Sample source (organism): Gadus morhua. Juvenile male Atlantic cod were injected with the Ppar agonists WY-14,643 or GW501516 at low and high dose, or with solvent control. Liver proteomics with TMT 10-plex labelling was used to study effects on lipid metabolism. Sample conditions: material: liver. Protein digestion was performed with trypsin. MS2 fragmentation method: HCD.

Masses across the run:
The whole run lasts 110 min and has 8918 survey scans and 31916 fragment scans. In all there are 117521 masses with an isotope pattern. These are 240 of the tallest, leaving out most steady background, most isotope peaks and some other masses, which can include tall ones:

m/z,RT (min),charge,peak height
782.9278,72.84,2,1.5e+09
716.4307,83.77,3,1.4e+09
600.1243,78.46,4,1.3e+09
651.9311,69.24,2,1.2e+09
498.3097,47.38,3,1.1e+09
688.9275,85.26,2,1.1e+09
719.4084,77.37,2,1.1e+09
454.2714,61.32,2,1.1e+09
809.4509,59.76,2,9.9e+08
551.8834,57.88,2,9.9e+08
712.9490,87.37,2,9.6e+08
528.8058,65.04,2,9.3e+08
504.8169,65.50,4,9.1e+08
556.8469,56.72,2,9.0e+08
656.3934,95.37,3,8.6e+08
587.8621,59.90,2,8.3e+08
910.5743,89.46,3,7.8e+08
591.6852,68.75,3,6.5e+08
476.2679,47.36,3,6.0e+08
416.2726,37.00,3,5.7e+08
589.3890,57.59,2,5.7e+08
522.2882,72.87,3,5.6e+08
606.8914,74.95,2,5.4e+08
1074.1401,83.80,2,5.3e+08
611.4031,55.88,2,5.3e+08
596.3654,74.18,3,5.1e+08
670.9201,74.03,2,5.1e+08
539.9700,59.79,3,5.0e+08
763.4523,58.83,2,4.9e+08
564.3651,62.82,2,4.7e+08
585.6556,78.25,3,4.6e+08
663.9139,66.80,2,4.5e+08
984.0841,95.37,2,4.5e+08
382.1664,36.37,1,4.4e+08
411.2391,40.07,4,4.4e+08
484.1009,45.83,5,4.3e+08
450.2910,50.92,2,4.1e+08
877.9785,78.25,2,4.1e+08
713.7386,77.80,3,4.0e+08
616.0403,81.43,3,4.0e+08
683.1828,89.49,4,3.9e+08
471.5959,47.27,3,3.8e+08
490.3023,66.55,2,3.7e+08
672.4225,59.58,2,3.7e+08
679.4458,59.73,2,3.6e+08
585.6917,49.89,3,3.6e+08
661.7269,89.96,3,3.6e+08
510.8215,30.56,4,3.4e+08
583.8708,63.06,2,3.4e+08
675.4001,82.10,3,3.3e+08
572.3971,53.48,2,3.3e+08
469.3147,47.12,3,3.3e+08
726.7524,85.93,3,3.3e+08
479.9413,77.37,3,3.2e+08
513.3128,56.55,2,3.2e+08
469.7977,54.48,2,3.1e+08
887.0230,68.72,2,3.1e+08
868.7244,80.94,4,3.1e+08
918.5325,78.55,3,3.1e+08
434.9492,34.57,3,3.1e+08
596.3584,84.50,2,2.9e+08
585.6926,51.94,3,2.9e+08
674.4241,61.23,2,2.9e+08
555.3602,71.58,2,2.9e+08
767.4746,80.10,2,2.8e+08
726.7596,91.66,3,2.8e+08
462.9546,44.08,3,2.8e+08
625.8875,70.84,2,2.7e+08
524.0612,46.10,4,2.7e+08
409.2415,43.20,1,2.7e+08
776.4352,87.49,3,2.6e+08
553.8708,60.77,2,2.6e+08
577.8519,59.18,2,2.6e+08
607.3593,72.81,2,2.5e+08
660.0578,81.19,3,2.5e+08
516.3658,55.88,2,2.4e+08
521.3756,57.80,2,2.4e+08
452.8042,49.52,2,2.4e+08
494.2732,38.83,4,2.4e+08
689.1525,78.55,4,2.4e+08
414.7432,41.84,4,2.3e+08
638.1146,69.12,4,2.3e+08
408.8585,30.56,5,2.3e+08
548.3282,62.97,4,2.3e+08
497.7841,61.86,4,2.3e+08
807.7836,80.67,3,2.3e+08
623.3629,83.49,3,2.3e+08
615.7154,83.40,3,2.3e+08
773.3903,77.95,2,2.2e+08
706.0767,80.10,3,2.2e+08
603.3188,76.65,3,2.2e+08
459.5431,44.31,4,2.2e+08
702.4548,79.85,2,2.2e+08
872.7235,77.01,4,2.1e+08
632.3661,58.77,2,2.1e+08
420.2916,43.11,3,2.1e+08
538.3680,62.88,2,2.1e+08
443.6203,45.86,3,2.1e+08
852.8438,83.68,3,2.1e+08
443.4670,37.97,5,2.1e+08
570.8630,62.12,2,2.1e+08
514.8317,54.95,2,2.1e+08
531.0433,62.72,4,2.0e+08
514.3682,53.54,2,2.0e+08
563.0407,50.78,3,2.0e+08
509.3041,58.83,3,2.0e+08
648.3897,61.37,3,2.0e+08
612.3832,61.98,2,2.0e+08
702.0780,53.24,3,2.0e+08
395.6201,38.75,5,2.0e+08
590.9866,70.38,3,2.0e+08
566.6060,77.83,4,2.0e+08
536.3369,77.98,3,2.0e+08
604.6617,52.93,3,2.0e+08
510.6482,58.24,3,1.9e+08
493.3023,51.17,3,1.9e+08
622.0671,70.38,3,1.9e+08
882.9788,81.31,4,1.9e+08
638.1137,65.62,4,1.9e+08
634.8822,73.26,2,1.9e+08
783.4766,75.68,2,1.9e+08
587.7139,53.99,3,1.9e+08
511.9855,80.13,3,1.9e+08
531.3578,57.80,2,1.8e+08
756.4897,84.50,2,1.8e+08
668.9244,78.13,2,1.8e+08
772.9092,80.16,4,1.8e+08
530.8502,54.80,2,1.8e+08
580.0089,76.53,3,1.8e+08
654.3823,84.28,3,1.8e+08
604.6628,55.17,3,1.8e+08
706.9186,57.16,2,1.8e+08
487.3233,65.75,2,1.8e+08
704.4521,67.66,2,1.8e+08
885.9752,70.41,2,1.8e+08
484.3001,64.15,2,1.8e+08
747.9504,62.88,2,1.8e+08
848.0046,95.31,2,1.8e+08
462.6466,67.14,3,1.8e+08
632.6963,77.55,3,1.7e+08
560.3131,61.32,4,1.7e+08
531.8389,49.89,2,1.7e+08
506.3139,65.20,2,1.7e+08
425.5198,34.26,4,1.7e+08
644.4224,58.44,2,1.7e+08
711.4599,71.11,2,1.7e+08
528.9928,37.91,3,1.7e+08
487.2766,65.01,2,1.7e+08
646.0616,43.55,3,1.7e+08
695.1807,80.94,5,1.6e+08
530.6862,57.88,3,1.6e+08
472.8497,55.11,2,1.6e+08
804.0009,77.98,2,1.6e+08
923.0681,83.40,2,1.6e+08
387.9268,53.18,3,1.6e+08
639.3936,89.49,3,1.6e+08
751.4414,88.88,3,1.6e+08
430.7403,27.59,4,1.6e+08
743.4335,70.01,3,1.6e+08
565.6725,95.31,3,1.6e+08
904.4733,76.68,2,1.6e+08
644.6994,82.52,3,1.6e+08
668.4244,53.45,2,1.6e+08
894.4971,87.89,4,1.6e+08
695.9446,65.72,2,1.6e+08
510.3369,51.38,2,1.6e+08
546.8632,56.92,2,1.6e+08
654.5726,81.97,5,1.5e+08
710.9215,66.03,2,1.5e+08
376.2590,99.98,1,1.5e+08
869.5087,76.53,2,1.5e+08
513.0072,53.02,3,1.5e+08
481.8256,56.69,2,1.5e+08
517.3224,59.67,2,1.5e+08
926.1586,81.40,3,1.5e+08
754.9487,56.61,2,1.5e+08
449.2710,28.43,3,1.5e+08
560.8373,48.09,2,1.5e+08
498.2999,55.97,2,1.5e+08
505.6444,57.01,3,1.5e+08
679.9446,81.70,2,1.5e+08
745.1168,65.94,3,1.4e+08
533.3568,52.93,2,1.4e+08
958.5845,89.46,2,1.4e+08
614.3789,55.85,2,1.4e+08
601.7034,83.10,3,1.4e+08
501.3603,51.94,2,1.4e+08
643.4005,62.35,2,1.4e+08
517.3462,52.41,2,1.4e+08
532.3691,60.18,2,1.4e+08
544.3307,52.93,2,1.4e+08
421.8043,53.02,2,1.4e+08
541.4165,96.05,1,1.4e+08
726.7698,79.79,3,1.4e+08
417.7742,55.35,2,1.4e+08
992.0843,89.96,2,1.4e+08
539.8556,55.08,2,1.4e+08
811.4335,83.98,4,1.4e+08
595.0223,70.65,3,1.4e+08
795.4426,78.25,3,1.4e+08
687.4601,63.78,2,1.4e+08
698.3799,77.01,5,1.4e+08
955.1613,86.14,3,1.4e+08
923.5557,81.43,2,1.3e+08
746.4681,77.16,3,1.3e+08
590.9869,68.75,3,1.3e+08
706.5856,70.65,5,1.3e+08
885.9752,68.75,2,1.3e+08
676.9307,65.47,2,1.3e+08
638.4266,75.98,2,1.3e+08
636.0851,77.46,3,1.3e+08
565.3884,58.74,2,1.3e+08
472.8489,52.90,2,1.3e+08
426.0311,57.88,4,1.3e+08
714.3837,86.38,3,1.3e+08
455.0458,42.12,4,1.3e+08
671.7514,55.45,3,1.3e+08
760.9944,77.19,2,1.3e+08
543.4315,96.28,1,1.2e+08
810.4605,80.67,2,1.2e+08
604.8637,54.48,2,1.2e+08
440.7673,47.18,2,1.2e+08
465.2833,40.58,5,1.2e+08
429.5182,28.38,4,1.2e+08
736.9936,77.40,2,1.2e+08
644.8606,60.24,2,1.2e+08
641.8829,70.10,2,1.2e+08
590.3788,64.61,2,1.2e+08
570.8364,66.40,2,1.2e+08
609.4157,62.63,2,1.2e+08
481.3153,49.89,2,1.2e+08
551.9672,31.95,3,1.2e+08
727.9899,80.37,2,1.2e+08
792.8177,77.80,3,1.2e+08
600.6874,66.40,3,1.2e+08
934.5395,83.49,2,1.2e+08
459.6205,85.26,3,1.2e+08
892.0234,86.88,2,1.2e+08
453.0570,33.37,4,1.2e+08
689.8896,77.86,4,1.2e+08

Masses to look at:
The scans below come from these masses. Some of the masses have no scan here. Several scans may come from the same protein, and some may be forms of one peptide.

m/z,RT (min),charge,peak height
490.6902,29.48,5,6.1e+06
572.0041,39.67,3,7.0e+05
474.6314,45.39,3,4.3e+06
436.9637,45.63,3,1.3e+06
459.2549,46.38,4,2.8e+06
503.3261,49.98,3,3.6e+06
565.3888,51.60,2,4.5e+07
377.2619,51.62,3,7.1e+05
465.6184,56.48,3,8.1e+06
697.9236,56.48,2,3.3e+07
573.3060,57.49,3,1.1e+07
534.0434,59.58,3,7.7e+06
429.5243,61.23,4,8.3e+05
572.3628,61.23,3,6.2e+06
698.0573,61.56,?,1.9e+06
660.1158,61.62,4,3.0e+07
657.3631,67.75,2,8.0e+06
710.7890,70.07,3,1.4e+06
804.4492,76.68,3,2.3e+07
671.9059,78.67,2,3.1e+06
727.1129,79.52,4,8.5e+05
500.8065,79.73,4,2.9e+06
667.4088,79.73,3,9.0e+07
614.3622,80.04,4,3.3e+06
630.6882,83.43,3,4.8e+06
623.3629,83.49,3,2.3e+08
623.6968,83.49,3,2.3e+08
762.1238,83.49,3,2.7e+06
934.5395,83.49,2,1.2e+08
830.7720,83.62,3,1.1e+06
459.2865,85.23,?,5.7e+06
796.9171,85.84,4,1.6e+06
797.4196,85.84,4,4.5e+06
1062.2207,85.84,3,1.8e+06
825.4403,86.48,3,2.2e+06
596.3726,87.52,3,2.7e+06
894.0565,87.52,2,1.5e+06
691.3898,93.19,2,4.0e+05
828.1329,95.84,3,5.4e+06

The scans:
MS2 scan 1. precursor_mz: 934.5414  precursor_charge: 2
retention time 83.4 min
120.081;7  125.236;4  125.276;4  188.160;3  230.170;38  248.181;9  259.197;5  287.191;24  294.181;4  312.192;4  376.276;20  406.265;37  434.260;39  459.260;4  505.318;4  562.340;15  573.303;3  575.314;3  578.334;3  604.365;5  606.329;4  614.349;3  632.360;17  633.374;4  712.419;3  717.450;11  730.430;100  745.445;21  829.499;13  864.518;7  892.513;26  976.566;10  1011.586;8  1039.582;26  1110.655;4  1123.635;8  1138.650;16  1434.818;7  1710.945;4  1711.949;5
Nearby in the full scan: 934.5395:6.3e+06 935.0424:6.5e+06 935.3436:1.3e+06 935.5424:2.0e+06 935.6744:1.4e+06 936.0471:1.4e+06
Interpreted peaks: 120.081 = F immonium, 230.170 = whole tag, 259.197 = a1, 287.191 = b1, 294.181 = int(PTL-H2O), 312.192 = int(PTL), 376.276 = y1, 406.265 = a2, 434.260 = b2, 459.260 = int(FPTL), 505.318 = y2, 562.340 = y3, 604.365 = a4, 606.329 = int(PTLFF), 614.349 = b4-H2O, 632.360 = b4, 633.374 = y4, 712.419 = y5-H2O, 717.450 = a5, 730.430 = y5, 745.445 = b5, 829.499 = y6, 864.518 = a6, 892.513 = b6, 976.566 = y7, 1011.586 = a7, 1039.582 = b7, 1110.655 = a8, 1123.635 = y8, 1138.650 = b8, 1434.818 = y11
Peptide call: [+229.1629]-GFPTLFFVPAGEK[+229.1629] (confidence 99%)
From: Protein disulfide-isomerase (pdia3, A0A8C5FBY0)

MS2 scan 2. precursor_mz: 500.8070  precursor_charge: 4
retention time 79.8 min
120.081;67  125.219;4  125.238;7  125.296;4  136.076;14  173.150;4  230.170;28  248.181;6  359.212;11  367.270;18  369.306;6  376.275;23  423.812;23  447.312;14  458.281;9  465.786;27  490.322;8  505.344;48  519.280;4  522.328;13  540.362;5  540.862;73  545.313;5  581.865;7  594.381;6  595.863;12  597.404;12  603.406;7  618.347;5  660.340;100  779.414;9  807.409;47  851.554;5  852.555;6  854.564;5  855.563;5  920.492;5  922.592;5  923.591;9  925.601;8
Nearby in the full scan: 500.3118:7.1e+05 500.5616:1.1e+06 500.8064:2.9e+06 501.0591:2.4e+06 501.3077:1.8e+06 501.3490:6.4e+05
Interpreted peaks: 120.081 = F immonium, 136.076 = Y immonium, 230.170 = whole tag, 359.212 = b1, 367.270 = y2^2, 376.275 = y1, 423.812 = y3^2, 458.281 = b2, 505.344 = y4^2, 540.862 = y5^2, 545.313 = b3, 597.404 = y6^2, 660.340 = b4, 779.414 = a5, 807.409 = b5, 920.492 = b6
Peptide call: [+229.1629]-EVSDFLAYLK[+229.1629]K[+229.1629] (confidence 99%)
From: Protein disulfide-isomerase (pdia3, A0A8C5FBY0)

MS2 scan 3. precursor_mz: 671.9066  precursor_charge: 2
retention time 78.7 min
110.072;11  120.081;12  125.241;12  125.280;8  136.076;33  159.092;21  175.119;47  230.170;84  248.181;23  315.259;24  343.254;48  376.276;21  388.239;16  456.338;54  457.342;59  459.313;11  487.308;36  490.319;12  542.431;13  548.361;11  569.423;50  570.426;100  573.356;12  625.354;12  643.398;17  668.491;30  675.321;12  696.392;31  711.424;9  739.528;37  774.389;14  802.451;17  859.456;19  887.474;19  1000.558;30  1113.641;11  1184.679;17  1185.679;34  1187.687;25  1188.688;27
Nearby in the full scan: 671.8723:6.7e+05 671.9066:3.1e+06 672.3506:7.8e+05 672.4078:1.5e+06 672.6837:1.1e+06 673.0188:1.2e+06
Interpreted peaks: 159.092 = W immonium, 175.119 = y1, 230.170 = whole tag, 315.259 = a1, 343.254 = b1, 456.338 = b2, 569.423 = b3, 668.491 = b4, 675.321 = y5, 739.528 = b5, 774.389 = y6, 887.474 = y7, 1000.558 = y8
Peptide call: [+229.1629]-LLLVAWQDR (confidence 99%)
From: THO complex 1 (aqp1, A0A8C5BHB9)

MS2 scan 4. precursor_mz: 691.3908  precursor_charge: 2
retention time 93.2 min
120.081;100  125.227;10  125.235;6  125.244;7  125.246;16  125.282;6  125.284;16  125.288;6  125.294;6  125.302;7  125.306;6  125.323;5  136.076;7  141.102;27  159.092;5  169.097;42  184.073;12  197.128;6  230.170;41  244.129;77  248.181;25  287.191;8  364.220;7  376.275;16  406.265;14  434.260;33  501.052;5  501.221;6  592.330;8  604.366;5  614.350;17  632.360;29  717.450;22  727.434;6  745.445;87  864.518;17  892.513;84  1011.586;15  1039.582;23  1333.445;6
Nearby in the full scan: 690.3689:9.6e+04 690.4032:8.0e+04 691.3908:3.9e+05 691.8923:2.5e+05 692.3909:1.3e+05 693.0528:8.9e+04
Compared with scan 1, the neutral mass is about 486.30 Da lighter. Shared peaks include that scan's b1, b2, b4, b5, b6 and b7. Moved by the same mass: that scan's y5 to 244.129 (y3 here).
Interpreted peaks: 120.081 = F immonium, 141.102 = int(PA-CO), 169.097 = int(PA), 197.128 = int(VP), 230.170 = whole tag, 244.129 = y3, 287.191 = b1, 406.265 = a2, 434.260 = b2, 604.366 = a4, 614.350 = b4-H2O, 632.360 = b4, 717.450 = a5, 727.434 = b5-H2O, 745.445 = b5, 864.518 = a6, 892.513 = b6, 1011.586 = a7, 1039.582 = b7
Peptide call: [+229.1629]-GFPTLFFVPAG (confidence 99%)
From: Protein disulfide-isomerase (pdia3, A0A8C5FBY0)

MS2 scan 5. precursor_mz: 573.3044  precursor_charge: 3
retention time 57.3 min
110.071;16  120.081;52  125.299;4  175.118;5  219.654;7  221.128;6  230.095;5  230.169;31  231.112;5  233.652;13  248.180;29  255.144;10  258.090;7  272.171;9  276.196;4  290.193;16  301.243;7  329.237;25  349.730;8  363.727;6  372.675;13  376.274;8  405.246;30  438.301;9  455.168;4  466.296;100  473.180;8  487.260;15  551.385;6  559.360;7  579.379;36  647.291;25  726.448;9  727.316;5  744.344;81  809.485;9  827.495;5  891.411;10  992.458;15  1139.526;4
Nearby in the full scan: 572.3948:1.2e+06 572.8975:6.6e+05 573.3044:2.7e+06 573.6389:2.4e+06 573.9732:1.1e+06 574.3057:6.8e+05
Interpreted peaks: 110.071 = H immonium, 120.081 = F immonium, 175.118 = y1, 230.095 = int(PC[+57.0215]-CO), 230.169 = whole tag, 233.652 = b2^2, 255.144 = y2-NH3, 258.090 = int(PC[+57.0215]), 272.171 = y2, 290.193 = b3^2, 301.243 = a1, 329.237 = b1, 363.727 = b4^2, 372.675 = y6^2, 405.246 = b5-H2O^2, 438.301 = a2, 466.296 = b2, 473.180 = int(PC[+57.0215]SQ), 487.260 = y4, 551.385 = a3, 579.379 = b3, 647.291 = y5, 726.448 = b4, 727.316 = y6-NH3, 744.344 = y6, 809.485 = b5-H2O, 827.495 = b5, 891.411 = y7, 992.458 = y8, 1139.526 = y9
Peptide call: [+229.1629]-VHLFTFPC[+57.0215]SQPR (confidence 99%)
From: HELP domain-containing protein (A0A8C5BK76)

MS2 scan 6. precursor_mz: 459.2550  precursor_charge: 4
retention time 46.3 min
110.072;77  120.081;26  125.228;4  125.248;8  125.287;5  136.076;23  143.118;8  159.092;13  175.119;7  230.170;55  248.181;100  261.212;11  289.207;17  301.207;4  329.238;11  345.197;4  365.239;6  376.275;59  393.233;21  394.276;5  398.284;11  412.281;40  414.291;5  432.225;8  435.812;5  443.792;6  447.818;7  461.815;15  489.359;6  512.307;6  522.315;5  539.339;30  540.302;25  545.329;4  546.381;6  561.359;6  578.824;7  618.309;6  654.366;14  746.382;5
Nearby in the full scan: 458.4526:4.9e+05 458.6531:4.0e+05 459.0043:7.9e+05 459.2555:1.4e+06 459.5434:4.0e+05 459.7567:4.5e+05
Interpreted peaks: no ion series assigned
Peptide call: no confident match

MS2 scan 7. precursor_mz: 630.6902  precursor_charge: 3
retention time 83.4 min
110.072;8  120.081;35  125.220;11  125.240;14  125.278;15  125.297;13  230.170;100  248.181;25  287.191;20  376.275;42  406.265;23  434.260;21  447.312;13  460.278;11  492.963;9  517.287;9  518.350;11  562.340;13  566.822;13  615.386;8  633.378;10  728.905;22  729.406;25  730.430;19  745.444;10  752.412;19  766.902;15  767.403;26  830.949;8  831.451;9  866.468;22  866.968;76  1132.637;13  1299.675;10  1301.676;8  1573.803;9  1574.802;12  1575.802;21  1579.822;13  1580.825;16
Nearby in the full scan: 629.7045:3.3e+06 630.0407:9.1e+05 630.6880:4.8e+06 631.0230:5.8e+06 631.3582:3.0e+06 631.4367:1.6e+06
Interpreted peaks: no ion series assigned
Peptide call: no reliable match

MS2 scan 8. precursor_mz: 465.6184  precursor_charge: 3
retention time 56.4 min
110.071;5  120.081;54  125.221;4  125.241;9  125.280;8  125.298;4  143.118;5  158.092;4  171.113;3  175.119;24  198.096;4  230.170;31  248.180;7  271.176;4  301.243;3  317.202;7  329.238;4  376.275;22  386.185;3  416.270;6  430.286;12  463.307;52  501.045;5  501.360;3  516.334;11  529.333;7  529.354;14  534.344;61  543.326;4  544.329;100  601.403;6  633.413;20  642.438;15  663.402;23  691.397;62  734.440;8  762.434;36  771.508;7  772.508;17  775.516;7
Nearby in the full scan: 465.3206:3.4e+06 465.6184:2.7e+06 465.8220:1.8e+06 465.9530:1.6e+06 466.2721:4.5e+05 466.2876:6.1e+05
Interpreted peaks: 120.081 = F immonium, 143.118 = int(AV-CO), 171.113 = int(AV), 230.170 = whole tag, 317.202 = b1, 376.275 = y1, 430.286 = b2, 463.307 = y2, 516.334 = a3, 534.344 = y3, 544.329 = b3, 633.413 = y4, 663.402 = a4, 691.397 = b4, 734.440 = a5, 762.434 = b5
Peptide call: [+229.1629]-SLNFAVASK[+229.1629] (confidence 99%)
From: Protein disulfide-isomerase (pdia3, A0A8C5FBY0)

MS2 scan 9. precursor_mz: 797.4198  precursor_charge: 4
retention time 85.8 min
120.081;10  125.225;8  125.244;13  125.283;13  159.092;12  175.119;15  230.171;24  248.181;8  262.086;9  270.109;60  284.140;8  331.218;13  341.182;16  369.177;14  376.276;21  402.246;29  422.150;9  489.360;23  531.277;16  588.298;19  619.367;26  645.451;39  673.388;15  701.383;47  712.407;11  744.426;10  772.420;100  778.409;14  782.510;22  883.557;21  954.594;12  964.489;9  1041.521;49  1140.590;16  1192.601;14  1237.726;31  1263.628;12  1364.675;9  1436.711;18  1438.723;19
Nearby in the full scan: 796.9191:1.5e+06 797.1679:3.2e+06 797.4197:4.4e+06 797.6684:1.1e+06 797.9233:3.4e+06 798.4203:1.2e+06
Interpreted peaks: 120.081 = F immonium, 159.092 = W immonium, 230.171 = whole tag, 262.086 = int(TC[+57.0215]), 270.109 = int(PGD), 284.140 = int(WP), 369.177 = int(PGDV), 376.276 = y1, 422.150 = int(C[+57.0215]FN), 489.360 = y2, 531.277 = b2, 588.298 = b3, 619.367 = y9^2, 645.451 = y4, 673.388 = a4, 701.383 = b4, 712.407 = y10^2, 744.426 = a5, 772.420 = b5, 782.510 = y5, 883.557 = y6, 954.594 = y7, 964.489 = y14-H2O^2, 1041.521 = b8, 1140.590 = b9, 1237.726 = y9
Peptide call: [+229.1629]-WDGLAPGDVVTC[+57.0215]FNWPWATHGVLK[+229.1629] with an M+2 precursor (confidence 98%)
From: Prostaglandin reductase 2 (A0A8C5F5N6)

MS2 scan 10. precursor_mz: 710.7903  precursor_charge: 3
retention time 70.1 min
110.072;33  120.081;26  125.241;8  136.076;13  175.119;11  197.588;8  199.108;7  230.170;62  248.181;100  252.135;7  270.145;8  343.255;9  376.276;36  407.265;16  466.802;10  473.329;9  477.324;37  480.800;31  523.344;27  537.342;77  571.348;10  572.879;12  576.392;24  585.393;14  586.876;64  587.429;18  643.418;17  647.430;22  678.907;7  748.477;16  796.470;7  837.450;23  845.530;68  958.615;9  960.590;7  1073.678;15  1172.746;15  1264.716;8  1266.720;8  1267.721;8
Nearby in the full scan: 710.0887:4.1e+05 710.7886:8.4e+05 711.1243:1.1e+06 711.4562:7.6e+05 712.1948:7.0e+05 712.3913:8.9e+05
Interpreted peaks: 120.081 = F immonium, 199.108 = int(PT), 230.170 = whole tag, 252.135 = int(PTA-H2O), 270.145 = int(PTA), 376.276 = y1, 407.265 = b3^2, 477.324 = y2, 480.800 = b4^2, 537.342 = b5^2, 576.392 = y3, 586.876 = b6^2, 587.429 = b1, 643.418 = b7^2, 647.430 = y4, 748.477 = y5, 845.530 = y6, 958.615 = y7, 960.590 = b4, 1073.678 = b5, 1172.746 = b6
Peptide call: [+229.1629]-K[+229.1629]PEFLVLPTAVTK[+229.1629] (confidence 99%)
From: Neogenin 1b (A0A8C4ZAI7)

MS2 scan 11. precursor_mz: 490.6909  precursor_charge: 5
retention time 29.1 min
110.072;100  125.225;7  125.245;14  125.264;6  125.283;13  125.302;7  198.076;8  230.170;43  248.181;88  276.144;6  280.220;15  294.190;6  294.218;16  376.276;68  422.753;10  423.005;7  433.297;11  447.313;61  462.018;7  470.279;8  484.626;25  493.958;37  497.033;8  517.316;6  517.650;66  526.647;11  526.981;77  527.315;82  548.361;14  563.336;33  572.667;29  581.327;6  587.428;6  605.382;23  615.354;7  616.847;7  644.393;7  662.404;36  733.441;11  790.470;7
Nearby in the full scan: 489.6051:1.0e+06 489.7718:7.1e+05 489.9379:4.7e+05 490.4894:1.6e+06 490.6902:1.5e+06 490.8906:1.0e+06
Interpreted peaks: no ion series assigned
Peptide call: unassigned

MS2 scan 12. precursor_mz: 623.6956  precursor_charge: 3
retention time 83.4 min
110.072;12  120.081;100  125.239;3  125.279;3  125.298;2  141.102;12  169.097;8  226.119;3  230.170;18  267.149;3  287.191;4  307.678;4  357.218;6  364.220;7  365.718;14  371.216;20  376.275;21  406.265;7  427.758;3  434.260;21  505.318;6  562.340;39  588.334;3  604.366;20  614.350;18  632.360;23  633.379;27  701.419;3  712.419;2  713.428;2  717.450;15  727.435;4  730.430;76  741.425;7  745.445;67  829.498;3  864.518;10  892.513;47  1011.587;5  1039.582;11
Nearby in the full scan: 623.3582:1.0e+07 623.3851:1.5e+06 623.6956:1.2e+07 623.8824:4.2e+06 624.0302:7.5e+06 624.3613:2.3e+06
Interpreted peaks: 120.081 = F immonium, 141.102 = int(PA-CO), 169.097 = int(PA), 226.119 = int(PAG), 230.170 = whole tag, 287.191 = b1, 365.718 = y5^2, 376.275 = y1, 406.265 = a2, 434.260 = b2, 505.318 = y2, 562.340 = y3, 604.366 = a4, 614.350 = b4-H2O, 632.360 = b4, 633.379 = y4, 712.419 = y5-H2O, 713.428 = y5-H2O+i, 717.450 = a5, 727.435 = b5-H2O, 730.430 = y5, 745.445 = b5, 829.498 = y6, 864.518 = a6, 892.513 = b6, 1011.587 = a7, 1039.582 = b7
Peptide call: [+229.1629]-GFPTLFFVPAGEK[+229.1629] with an M+1 precursor (confidence 99%)
From: Protein disulfide-isomerase (pdia3, A0A8C5FBY0)

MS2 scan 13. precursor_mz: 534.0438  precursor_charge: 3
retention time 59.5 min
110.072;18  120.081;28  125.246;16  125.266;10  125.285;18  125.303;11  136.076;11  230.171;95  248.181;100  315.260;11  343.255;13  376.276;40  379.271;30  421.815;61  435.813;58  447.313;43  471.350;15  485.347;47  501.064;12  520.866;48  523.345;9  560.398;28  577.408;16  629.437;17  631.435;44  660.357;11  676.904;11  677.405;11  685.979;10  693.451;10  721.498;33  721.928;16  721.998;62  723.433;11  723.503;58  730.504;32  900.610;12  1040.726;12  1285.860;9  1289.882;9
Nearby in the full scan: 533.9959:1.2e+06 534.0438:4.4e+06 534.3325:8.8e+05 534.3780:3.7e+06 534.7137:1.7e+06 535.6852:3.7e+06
Interpreted peaks: 230.171 = whole tag, 315.260 = a1, 343.255 = b1, 376.276 = y1, 379.271 = b3^2, 435.813 = b4^2, 447.313 = y2, 485.347 = b5^2, 520.866 = b6^2, 560.398 = y3, 577.408 = b7^2, 629.437 = y8^2, 631.435 = y4, 730.504 = y5, 900.610 = y7, 1040.726 = b6
Peptide call: [+229.1629]-LK[+229.1629]GIVALAK[+229.1629] (confidence 99%)
From: Protein disulfide-isomerase (pdia3, A0A8C5FBY0)

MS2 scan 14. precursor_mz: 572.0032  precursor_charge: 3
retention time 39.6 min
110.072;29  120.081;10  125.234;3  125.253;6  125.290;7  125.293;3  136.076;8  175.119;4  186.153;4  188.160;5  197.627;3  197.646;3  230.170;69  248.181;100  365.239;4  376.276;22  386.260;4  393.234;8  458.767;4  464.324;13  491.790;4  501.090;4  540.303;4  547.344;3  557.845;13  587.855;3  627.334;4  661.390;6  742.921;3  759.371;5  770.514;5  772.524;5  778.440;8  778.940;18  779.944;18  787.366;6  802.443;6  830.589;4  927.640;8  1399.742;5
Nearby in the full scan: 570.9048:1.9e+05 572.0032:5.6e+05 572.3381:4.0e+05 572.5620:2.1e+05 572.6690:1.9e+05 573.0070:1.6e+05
Interpreted peaks: 120.081 = F immonium, 136.076 = Y immonium, 230.170 = whole tag, 365.239 = a1, 376.276 = y1, 393.234 = b1, 464.324 = y4^2, 540.303 = b2, 587.855 = y6^2, 627.334 = b3, 661.390 = y7^2, 759.371 = a4, 787.366 = b4, 830.589 = y3, 927.640 = y4
Peptide call: [+229.1629]-YFSC[+57.0215]PPK[+229.1629]K[+229.1629] (confidence 99%)
From: Ubiquitin carboxyl-terminal hydrolase CYLD (cyldl, A0A8C4YY55)

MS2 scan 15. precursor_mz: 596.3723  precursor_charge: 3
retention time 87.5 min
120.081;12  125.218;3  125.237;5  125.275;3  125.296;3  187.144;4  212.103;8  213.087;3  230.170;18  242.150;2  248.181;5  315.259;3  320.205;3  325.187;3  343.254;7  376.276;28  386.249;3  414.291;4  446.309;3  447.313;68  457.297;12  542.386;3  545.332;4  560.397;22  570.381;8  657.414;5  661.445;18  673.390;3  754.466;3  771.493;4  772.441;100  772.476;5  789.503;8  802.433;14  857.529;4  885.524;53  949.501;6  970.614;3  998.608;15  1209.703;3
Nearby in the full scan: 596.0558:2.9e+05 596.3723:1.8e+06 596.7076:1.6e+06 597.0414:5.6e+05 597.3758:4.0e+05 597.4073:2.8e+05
Interpreted peaks: 230.170 = whole tag, 242.150 = int(IQ), 315.259 = a1, 343.254 = b1, 376.276 = y1, 386.249 = y5-H2O^2, 447.313 = y2, 457.297 = b2, 542.386 = a3, 560.397 = y3, 570.381 = b3, 657.414 = b4, 661.445 = y4, 771.493 = y5-H2O, 772.441 = b5, 772.476 = y5-NH3, 789.503 = y5, 857.529 = a6, 885.524 = b6, 970.614 = a7, 998.608 = b7, 1209.703 = b9-H2O
Peptide call: [+229.1629]-INLSDLIQTIAK[+229.1629] (confidence 99%)
From: UTP14C small subunit processome component (A0A8C5AB10)

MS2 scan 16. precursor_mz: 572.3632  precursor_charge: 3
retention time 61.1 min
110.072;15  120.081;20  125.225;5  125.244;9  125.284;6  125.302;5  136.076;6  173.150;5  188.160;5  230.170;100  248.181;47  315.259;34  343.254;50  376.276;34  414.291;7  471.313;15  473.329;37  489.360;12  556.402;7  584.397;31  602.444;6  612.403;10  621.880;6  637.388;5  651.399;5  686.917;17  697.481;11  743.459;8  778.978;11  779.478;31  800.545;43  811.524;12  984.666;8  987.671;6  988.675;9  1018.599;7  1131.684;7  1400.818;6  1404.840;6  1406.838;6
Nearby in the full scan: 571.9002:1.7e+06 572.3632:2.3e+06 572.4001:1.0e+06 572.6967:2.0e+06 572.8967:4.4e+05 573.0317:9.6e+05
Interpreted peaks: 120.081 = F immonium, 230.170 = whole tag, 315.259 = a1, 343.254 = b1, 376.276 = y1, 414.291 = b2, 471.313 = b3, 473.329 = y2, 556.402 = a4, 584.397 = b4, 612.403 = y3-NH3, 621.880 = b9^2, 651.399 = y9^2, 686.917 = y10^2, 697.481 = b5, 811.524 = b6, 1018.599 = y6, 1131.684 = y7
Peptide call: [+229.1629]-LAGIINFQRPK[+229.1629] (confidence 99%)
From: 26S proteasome non-ATPase regulatory subunit 12 (PSMD12, A0A8C5BES3)

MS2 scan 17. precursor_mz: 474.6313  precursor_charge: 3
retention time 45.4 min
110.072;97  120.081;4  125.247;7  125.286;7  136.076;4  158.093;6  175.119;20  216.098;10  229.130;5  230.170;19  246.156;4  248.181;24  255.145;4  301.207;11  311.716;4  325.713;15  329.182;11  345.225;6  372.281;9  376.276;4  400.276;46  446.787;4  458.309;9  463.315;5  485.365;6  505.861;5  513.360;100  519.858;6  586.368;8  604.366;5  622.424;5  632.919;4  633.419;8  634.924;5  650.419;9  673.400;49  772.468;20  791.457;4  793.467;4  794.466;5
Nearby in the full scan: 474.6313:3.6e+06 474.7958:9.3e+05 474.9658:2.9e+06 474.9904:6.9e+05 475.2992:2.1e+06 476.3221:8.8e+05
Interpreted peaks: 110.072 = H immonium, 158.093 = y1-NH3, 175.119 = y1, 216.098 = int(SQ), 229.130 = y2-NH3, 230.170 = whole tag, 246.156 = y2, 301.207 = b1, 325.713 = b4^2, 329.182 = int(SQL), 345.225 = y3, 372.281 = a2, 400.276 = b2, 458.309 = y4, 485.365 = a3, 513.360 = b3, 586.368 = y5, 622.424 = a4, 650.419 = b4, 673.400 = y6, 772.468 = y7
Peptide call: [+229.1629]-AVLHVSQLVAR (confidence 99%)
From: Dicarbonyl/L-xylulose reductase (DCXR, A0A8C5F3F9)

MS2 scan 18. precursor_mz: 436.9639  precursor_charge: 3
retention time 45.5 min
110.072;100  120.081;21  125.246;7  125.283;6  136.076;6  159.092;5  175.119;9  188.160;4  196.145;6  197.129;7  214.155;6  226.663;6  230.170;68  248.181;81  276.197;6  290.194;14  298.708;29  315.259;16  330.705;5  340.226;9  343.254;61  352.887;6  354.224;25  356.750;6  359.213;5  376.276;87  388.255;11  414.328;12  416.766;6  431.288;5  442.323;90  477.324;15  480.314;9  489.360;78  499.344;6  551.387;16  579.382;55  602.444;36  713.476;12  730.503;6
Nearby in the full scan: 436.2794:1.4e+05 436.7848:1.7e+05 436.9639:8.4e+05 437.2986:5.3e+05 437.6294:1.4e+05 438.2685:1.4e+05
Interpreted peaks: 110.072 = H immonium, 230.170 = whole tag, 290.194 = b3^2, 315.259 = a1, 343.254 = b1, 354.224 = b4^2, 376.276 = y1, 414.328 = a2, 431.288 = prec-NH3^3, 442.323 = b2, 489.360 = y2, 551.387 = a3, 579.382 = b3, 602.444 = y3, 713.476 = y4-NH3, 730.503 = y4
Peptide call: [+229.1629]-LVHQLLK[+229.1629] (confidence 99%)
From: THO complex 1 (aqp1, A0A8C5BHB9)

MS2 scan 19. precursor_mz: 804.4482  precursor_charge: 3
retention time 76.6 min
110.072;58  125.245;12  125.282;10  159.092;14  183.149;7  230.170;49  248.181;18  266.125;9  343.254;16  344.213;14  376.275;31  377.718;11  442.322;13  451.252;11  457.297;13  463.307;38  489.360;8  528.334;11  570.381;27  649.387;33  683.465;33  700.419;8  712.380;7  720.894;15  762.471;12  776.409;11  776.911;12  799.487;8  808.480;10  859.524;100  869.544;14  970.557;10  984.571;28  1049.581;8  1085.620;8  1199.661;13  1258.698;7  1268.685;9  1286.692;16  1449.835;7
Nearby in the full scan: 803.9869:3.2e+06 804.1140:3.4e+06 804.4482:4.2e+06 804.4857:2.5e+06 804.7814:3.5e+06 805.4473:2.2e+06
Interpreted peaks: 110.072 = H immonium, 159.092 = W immonium, 230.170 = whole tag, 266.125 = int(HQ), 343.254 = b1, 376.275 = y1, 442.322 = b2, 463.307 = y2, 570.381 = b3, 649.387 = y3, 683.465 = b4, 712.380 = b10^2, 762.471 = y4, 776.409 = b11^2, 776.911 = b11^2+i, 859.524 = y5, 869.544 = b5, 970.557 = y6-NH3, 984.571 = b6, 1085.620 = b7, 1199.661 = b8, 1258.698 = a9, 1268.685 = b9-H2O, 1286.692 = b9
Peptide call: [+229.1629]-LVQLWDTNSHQPLWSK[+229.1629] with an M+1 precursor (confidence 99%)
From: HELP domain-containing protein (A0A8C5BK76)

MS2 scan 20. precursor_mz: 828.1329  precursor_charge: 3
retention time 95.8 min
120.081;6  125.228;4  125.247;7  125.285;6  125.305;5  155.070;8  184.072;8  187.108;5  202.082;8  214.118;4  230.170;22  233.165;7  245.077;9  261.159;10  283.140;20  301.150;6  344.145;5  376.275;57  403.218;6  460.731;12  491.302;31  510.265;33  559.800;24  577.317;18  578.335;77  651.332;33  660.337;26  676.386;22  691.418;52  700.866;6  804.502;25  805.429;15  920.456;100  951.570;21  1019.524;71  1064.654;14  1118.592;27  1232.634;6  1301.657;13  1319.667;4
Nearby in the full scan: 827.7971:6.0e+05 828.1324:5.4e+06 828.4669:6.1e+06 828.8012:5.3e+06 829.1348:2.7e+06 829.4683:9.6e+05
Interpreted peaks: 120.081 = F immonium, 184.072 = int(NS-H2O), 187.108 = int(SV), 202.082 = int(NS), 214.118 = int(VN), 230.170 = whole tag, 233.165 = int(LF-CO), 245.077 = int(ED), 261.159 = int(LF), 283.140 = int(VNS-H2O), 301.150 = int(VNS), 344.145 = int(VED), 376.275 = y1, 491.302 = y2, 577.317 = b3, 578.335 = y3, 676.386 = b4, 691.418 = y4, 804.502 = y5, 805.429 = b5, 920.456 = b6, 951.570 = y6, 1019.524 = b7, 1064.654 = y7, 1118.592 = b8, 1232.634 = b9, 1301.657 = b10-H2O, 1319.667 = b10
Peptide call: [+229.1629]-FAEVEDVVNSVLFLLSDK[+229.1629] (confidence 99%)
From: Dicarbonyl/L-xylulose reductase (DCXR, A0A8C5F3F9)

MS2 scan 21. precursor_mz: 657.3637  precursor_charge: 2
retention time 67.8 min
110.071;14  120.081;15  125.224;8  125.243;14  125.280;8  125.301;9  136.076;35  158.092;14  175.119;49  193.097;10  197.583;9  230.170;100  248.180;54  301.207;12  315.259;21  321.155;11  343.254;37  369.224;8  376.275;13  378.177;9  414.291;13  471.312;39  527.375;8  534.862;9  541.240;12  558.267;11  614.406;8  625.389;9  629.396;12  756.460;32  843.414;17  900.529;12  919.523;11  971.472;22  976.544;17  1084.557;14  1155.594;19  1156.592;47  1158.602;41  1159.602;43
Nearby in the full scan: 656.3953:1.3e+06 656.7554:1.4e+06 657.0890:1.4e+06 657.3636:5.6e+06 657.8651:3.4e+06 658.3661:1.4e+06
Interpreted peaks: 136.076 = Y immonium, 158.092 = y1-NH3, 175.119 = y1, 230.170 = whole tag, 315.259 = a1, 321.155 = y2-NH3, 343.254 = b1, 378.177 = y3-NH3, 471.312 = b2, 541.240 = y4-NH3, 558.267 = y4, 629.396 = a3, 756.460 = b4, 843.414 = y6, 919.523 = b5, 971.472 = y7, 976.544 = b6
Peptide call: [+229.1629]-LQWVYGYR (confidence 99%)
From: HELP domain-containing protein (A0A8C5BK76)

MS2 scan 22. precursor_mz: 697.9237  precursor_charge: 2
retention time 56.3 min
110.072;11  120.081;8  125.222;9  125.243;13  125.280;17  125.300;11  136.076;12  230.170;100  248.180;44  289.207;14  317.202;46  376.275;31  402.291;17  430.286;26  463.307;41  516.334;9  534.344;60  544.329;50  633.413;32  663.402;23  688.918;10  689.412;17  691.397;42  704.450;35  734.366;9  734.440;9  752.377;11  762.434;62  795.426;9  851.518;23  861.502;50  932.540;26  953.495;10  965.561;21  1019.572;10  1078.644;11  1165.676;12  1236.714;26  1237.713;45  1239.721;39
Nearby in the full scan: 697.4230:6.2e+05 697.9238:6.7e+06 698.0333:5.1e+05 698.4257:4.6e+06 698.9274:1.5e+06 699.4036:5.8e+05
Same neutral mass as scan 8, in a different charge state and at about the same time. The peaks in common include that scan's b2, b3, b4, b5, y1, y2, y3 and y4.
Interpreted peaks: 120.081 = F immonium, 230.170 = whole tag, 289.207 = a1, 317.202 = b1, 376.275 = y1, 402.291 = a2, 430.286 = b2, 463.307 = y2, 516.334 = a3, 534.344 = y3, 544.329 = b3, 633.413 = y4, 663.402 = a4, 688.918 = prec-H2O^2, 689.412 = prec-NH3^2, 691.397 = b4, 704.450 = y5, 734.440 = a5, 762.434 = b5, 851.518 = y6, 861.502 = b6, 932.540 = b7, 965.561 = y7, 1019.572 = b8, 1078.644 = y8
Peptide call: [+229.1629]-SLNFAVASK[+229.1629] (confidence 99%)
From: Protein disulfide-isomerase (pdia3, A0A8C5FBY0)

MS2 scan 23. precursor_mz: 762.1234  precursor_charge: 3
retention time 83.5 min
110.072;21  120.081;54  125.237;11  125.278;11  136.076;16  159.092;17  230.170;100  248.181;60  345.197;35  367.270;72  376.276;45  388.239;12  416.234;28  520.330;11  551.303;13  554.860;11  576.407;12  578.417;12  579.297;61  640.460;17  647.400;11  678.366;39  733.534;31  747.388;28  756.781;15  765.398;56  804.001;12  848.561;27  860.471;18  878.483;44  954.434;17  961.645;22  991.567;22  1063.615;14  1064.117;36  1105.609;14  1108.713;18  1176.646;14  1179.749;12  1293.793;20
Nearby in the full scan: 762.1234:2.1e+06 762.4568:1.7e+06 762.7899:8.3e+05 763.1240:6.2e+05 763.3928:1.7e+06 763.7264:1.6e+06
Interpreted peaks: 120.081 = F immonium, 136.076 = Y immonium, 230.170 = whole tag, 345.197 = b1, 367.270 = y2^2, 376.276 = y1, 388.239 = a2, 416.234 = b2, 551.303 = a3, 554.860 = y5^2, 579.297 = b3, 647.400 = y7^2, 678.366 = b4, 733.534 = y2, 747.388 = b5-H2O, 765.398 = b5, 804.001 = y10^2, 848.561 = y3, 860.471 = b6-H2O, 878.483 = b6, 961.645 = y4, 991.567 = b7, 1105.609 = b8, 1108.713 = y5, 1176.646 = b9, 1179.749 = y6, 1293.793 = y7
Peptide call: [+229.1629]-DAYVSLLNAFIDK[+229.1629]K[+229.1629] (confidence 99%)
From: Cysteine protease (ATG4B, A0A8C5CG12)

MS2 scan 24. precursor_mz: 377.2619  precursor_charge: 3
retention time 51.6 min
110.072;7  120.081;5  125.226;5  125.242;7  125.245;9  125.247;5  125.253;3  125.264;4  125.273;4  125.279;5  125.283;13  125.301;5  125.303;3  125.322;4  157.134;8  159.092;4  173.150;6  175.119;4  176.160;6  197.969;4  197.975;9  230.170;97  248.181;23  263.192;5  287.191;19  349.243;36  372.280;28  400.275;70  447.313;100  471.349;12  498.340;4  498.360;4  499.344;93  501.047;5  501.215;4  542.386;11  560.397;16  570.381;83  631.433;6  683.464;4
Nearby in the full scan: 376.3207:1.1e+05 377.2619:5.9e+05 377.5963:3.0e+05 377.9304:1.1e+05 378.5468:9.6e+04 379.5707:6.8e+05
Against scan 13, this peptide measures about 470.35 Da lighter. Recurring here: scan 13's y2, y3 and y4. Moved by the same mass: that scan's b6 to 570.381 (b4 here).
Interpreted peaks: 230.170 = whole tag, 287.191 = b1, 372.280 = a2, 400.275 = b2, 447.313 = y2, 471.349 = a3, 499.344 = b3, 542.386 = y3-H2O, 560.397 = y3, 570.381 = b4, 631.433 = y4, 683.464 = b5
Peptide call: [+229.1629]-GIVALAK[+229.1629] (confidence 95%)
From: Protein disulfide-isomerase (pdia3, A0A8C5FBY0)

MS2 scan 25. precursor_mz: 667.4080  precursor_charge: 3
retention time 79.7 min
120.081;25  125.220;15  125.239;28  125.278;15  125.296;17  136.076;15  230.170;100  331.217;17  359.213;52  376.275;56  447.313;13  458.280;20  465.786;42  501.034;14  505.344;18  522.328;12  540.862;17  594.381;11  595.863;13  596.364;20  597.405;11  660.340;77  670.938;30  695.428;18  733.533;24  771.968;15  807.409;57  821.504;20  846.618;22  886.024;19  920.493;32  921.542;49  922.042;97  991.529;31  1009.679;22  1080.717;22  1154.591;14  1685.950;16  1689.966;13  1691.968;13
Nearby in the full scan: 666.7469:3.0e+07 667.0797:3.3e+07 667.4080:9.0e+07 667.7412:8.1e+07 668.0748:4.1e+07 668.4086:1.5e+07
Same neutral mass as scan 2, at another charge and at about the same time. Shared peaks include that scan's b2, b4, b5, b6, y1, y4^2, y5^2 and y6^2.
Interpreted peaks: 120.081 = F immonium, 136.076 = Y immonium, 230.170 = whole tag, 331.217 = a1, 359.213 = b1, 376.275 = y1, 458.280 = b2, 505.344 = y4^2, 540.862 = y5^2, 597.405 = y6^2, 660.340 = b4, 670.938 = y7^2, 733.533 = y2, 771.968 = y9^2, 807.409 = b5, 821.504 = y10^2, 846.618 = y3, 920.493 = b6, 991.529 = b7, 1009.679 = y4, 1080.717 = y5, 1154.591 = b8
Peptide call: [+229.1629]-EVSDFLAYLK[+229.1629]K[+229.1629] (confidence 99%)
From: Protein disulfide-isomerase (pdia3, A0A8C5FBY0)

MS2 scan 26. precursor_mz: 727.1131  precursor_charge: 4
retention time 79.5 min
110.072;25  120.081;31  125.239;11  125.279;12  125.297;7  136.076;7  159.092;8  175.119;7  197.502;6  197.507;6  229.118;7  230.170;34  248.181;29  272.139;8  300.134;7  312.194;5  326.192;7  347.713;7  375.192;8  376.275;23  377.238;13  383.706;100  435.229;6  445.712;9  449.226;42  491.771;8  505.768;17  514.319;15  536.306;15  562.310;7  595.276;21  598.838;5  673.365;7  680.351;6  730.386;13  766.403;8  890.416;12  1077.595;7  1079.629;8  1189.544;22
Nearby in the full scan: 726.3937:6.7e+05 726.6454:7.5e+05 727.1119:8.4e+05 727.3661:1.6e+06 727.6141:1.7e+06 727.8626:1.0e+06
Interpreted peaks: 110.072 = H immonium, 120.081 = F immonium, 159.092 = W immonium, 229.118 = int(VE), 230.170 = whole tag, 272.139 = int(PW[+15.9949]-CO), 300.134 = int(PW[+15.9949]), 326.192 = b4^2, 375.192 = b5-NH3^2, 376.275 = y1, 383.706 = b5^2, 445.712 = y5^2, 449.226 = b6^2, 505.768 = b7^2, 514.319 = b3, 536.306 = y2, 562.310 = b8^2, 595.276 = y7^2, 673.365 = y3, 730.386 = y4, 766.403 = b5, 890.416 = y5, 1189.544 = y7
Peptide call: [+229.1629]-IGNHDMILVEFFAPW[+15.9949]C[+57.0215]GHC[+57.0215]K[+229.1629] (confidence 80%); alternatively [+229.1629]-IGNHDMILVEFFAP[+15.9949]WC[+57.0215]GHC[+57.0215]K[+229.1629] (confidence 20%)
Too few site-determining ions to place the modification firmly.
From: Protein disulfide-isomerase (pdia3, A0A8C5FBY0)

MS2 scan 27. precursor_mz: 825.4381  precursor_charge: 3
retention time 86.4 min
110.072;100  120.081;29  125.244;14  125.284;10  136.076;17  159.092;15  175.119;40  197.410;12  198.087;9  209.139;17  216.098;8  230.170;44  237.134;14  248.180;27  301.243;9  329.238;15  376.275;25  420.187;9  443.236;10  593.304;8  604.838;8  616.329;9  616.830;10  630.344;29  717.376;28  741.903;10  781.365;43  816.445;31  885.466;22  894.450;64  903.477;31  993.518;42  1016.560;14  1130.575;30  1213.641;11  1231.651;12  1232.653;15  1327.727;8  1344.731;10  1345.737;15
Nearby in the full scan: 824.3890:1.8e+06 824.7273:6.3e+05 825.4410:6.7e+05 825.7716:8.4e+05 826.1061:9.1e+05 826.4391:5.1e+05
Interpreted peaks: 110.072 = H immonium, 120.081 = F immonium, 159.092 = W immonium, 175.119 = y1, 198.087 = int(NT-H2O), 209.139 = int(HV-CO), 216.098 = int(NT), 230.170 = whole tag, 237.134 = int(HV), 301.243 = a1, 329.238 = b1, 420.187 = y3-NH3, 593.304 = y5, 630.344 = b3, 717.376 = b4, 781.365 = y7, 816.445 = b5, 885.466 = b6-H2O, 894.450 = y8, 903.477 = b6, 993.518 = y9, 1016.560 = b7, 1130.575 = y10, 1213.641 = b9-H2O, 1231.651 = b9, 1232.653 = b9+i, 1344.731 = b10, 1345.737 = b10+i
Peptide call: [+229.1629]-VWDSVSLNTLHVLGMGVFDR (confidence 99%)
From: HELP domain-containing protein (A0A8C5BK76)

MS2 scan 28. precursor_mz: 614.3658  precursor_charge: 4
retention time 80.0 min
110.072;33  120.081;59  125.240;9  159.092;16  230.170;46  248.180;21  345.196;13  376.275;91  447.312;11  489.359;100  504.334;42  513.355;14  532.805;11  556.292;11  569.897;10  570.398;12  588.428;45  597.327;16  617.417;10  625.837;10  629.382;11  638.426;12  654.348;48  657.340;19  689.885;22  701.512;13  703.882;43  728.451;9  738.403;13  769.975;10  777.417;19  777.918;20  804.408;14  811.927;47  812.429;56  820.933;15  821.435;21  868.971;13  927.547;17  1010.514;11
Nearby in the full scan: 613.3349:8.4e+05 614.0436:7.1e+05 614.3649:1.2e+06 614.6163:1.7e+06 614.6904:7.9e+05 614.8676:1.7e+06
Interpreted peaks: 110.072 = H immonium, 120.081 = F immonium, 230.170 = whole tag, 376.275 = y1, 489.359 = y2, 532.805 = b9^2, 588.428 = y3, 597.327 = b10^2, 625.837 = b11^2, 629.382 = b4, 654.348 = b12^2, 701.512 = y4, 703.882 = b13^2, 728.451 = b5, 777.417 = b14^2, 777.918 = b14^2+i, 811.927 = b15-H2O^2, 812.429 = b15-H2O^2+i, 820.933 = b15^2, 821.435 = b15^2+i, 927.547 = b8
Peptide call: [+229.1629]-ISQAVAGAHEGGVFSLLVLK[+229.1629] (confidence 99%)
From: HELP domain-containing protein (A0A8C5BK76)

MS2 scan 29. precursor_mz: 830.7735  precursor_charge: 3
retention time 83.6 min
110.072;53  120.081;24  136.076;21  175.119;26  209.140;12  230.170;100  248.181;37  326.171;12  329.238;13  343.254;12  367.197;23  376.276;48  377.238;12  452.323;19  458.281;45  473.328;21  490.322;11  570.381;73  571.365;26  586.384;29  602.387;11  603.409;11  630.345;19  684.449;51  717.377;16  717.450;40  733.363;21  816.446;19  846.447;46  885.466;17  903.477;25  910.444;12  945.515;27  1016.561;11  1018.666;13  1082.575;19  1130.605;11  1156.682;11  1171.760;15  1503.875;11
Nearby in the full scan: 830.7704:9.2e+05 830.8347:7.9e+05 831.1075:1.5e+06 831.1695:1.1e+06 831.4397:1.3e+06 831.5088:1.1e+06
Compared with scan 27, the neutral mass is about 16.01 Da heavier. The peaks in common include that scan's b1, b3, b4, b5, b6, b7 and y1. Shifted by that mass: that scan's y8 to 910.444.
Interpreted peaks: 110.072 = H immonium, 120.081 = F immonium, 175.119 = y1, 230.170 = whole tag, 329.238 = b1, 630.345 = b3, 717.377 = b4, 733.363 = y7-CH4SO, 816.446 = b5, 846.447 = y8-CH4SO, 885.466 = b6-H2O, 903.477 = b6, 910.444 = y8, 945.515 = y9-CH4SO, 1016.561 = b7, 1082.575 = y10-CH4SO, 1130.605 = b8
Peptide call: [+229.1629]-VWDSVSLNTLHVLGM[+15.9949]GVFDR (confidence 90%)
From: HELP domain-containing protein (A0A8C5BK76)

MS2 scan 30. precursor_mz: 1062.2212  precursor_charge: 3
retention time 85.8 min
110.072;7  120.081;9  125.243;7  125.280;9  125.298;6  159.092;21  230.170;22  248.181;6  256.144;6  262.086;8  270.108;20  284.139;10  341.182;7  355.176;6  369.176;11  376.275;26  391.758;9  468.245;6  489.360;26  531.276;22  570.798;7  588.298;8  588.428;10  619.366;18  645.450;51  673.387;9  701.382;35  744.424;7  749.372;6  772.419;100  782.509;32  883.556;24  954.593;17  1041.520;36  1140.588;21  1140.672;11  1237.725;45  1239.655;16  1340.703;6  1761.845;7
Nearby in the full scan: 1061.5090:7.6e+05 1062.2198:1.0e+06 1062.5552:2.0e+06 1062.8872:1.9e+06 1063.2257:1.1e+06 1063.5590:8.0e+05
Interpreted peaks: 110.072 = H immonium, 120.081 = F immonium, 159.092 = W immonium, 230.170 = whole tag, 256.144 = int(WP-CO), 262.086 = int(TC[+57.0215]), 270.108 = int(PGD), 284.139 = int(WP), 355.176 = int(PWA), 369.176 = int(PGDV), 376.275 = y1, 391.758 = y5^2, 468.245 = int(PGDVV), 489.360 = y2, 531.276 = b2, 588.298 = b3, 588.428 = y3, 619.366 = y9^2, 645.450 = y4, 673.387 = a4, 701.382 = b4, 744.424 = a5, 772.419 = b5, 782.509 = y5, 883.556 = y6, 954.593 = y7, 1041.520 = b8, 1140.588 = b9, 1140.672 = y8, 1237.725 = y9, 1239.655 = b10, 1340.703 = b11, 1761.845 = b14
Peptide call: [+229.1629]-WDGLAPGDVVTC[+57.0215]FNWPWATHGVLK[+229.1629] (confidence 99%)
From: Prostaglandin reductase 2 (A0A8C5F5N6)

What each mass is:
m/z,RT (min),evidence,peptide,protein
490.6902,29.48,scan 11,unknown,-
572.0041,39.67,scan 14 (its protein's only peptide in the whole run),[+229.1629]-YFSC[+57.0215]PPK[+229.1629]K[+229.1629],cyldl (rests on one peptide)
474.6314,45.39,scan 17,[+229.1629]-AVLHVSQLVAR,DCXR
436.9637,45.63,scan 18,[+229.1629]-LVHQLLK[+229.1629],aqp1
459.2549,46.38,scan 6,unknown,-
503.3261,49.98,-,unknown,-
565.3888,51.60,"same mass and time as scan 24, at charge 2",[+229.1629]-GIVALAK[+229.1629],pdia3
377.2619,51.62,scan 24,[+229.1629]-GIVALAK[+229.1629],pdia3
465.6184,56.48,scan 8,[+229.1629]-SLNFAVASK[+229.1629],pdia3
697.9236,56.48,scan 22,[+229.1629]-SLNFAVASK[+229.1629],pdia3
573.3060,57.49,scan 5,[+229.1629]-VHLFTFPC[+57.0215]SQPR,HELP domain-containing protein (A0A8C5BK76)
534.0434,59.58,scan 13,[+229.1629]-LK[+229.1629]GIVALAK[+229.1629],pdia3
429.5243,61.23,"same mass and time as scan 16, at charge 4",[+229.1629]-LAGIINFQRPK[+229.1629],PSMD12
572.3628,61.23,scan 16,[+229.1629]-LAGIINFQRPK[+229.1629],PSMD12
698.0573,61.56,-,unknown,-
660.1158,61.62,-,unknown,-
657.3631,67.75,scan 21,[+229.1629]-LQWVYGYR,HELP domain-containing protein (A0A8C5BK76)
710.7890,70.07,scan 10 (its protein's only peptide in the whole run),[+229.1629]-K[+229.1629]PEFLVLPTAVTK[+229.1629],Neogenin 1b (A0A8C4ZAI7) (rests on one peptide)
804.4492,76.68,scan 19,[+229.1629]-LVQLWDTNSHQPLWSK[+229.1629] with an M+1 precursor,HELP domain-containing protein (A0A8C5BK76)
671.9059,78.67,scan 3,[+229.1629]-LLLVAWQDR,aqp1
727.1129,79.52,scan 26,[+229.1629]-IGNHDMILVEFFAPW[+15.9949]C[+57.0215]GHC[+57.0215]K[+229.1629] (site uncertain),pdia3
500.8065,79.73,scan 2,[+229.1629]-EVSDFLAYLK[+229.1629]K[+229.1629],pdia3
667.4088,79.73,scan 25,[+229.1629]-EVSDFLAYLK[+229.1629]K[+229.1629],pdia3
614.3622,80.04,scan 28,[+229.1629]-ISQAVAGAHEGGVFSLLVLK[+229.1629],HELP domain-containing protein (A0A8C5BK76)
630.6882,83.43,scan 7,unknown,-
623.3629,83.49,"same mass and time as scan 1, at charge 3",[+229.1629]-GFPTLFFVPAGEK[+229.1629],pdia3
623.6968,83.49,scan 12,[+229.1629]-GFPTLFFVPAGEK[+229.1629] with an M+1 precursor,pdia3
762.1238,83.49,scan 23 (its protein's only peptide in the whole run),[+229.1629]-DAYVSLLNAFIDK[+229.1629]K[+229.1629],ATG4B (rests on one peptide)
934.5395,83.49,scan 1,[+229.1629]-GFPTLFFVPAGEK[+229.1629],pdia3
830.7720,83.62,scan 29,[+229.1629]-VWDSVSLNTLHVLGM[+15.9949]GVFDR,HELP domain-containing protein (A0A8C5BK76)
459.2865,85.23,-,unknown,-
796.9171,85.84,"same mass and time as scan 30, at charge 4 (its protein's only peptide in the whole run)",[+229.1629]-WDGLAPGDVVTC[+57.0215]FNWPWATHGVLK[+229.1629],Prostaglandin reductase 2 (A0A8C5F5N6) (rests on one peptide)
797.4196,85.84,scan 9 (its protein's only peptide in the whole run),[+229.1629]-WDGLAPGDVVTC[+57.0215]FNWPWATHGVLK[+229.1629] with an M+2 precursor,Prostaglandin reductase 2 (A0A8C5F5N6) (rests on one peptide)
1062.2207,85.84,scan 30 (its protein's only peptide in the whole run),[+229.1629]-WDGLAPGDVVTC[+57.0215]FNWPWATHGVLK[+229.1629],Prostaglandin reductase 2 (A0A8C5F5N6) (rests on one peptide)
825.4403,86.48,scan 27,[+229.1629]-VWDSVSLNTLHVLGMGVFDR,HELP domain-containing protein (A0A8C5BK76)
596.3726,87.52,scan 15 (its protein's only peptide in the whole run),[+229.1629]-INLSDLIQTIAK[+229.1629],UTP14C small subunit processome component (A0A8C5AB10) (rests on one peptide)
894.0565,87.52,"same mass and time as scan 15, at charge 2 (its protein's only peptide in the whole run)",[+229.1629]-INLSDLIQTIAK[+229.1629],UTP14C small subunit processome component (A0A8C5AB10) (rests on one peptide)
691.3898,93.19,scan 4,[+229.1629]-GFPTLFFVPAG,pdia3
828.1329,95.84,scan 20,[+229.1629]-FAEVEDVVNSVLFLLSDK[+229.1629],DCXR

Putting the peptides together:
- Scans 1, 2, 4, 8, 12, 13, 22, 24, 25 and 26: 7 peptides of Protein disulfide-isomerase (pdia3, A0A8C5FBY0). These scans cover residues 39-58, 71-79, 293-301, 446-458 and 469-479 of its 499 residues.
- Scans 3 and 18: 2 peptides of THO complex 1 (aqp1, A0A8C5BHB9). These scans cover residues 518-524 and 776-784 of its 813 residues.
- Scans 5, 19, 21, 27, 28 and 29: 5 peptides of HELP domain-containing protein (A0A8C5BK76). These scans cover residues 374-381, 458-477, 579-598, 694-709 and 891-902 of its 978 residues.
- Scans 17 and 20: 2 peptides of Dicarbonyl/L-xylulose reductase (DCXR, A0A8C5F3F9). These scans cover residues 112-122 and 211-228 of its 246 residues.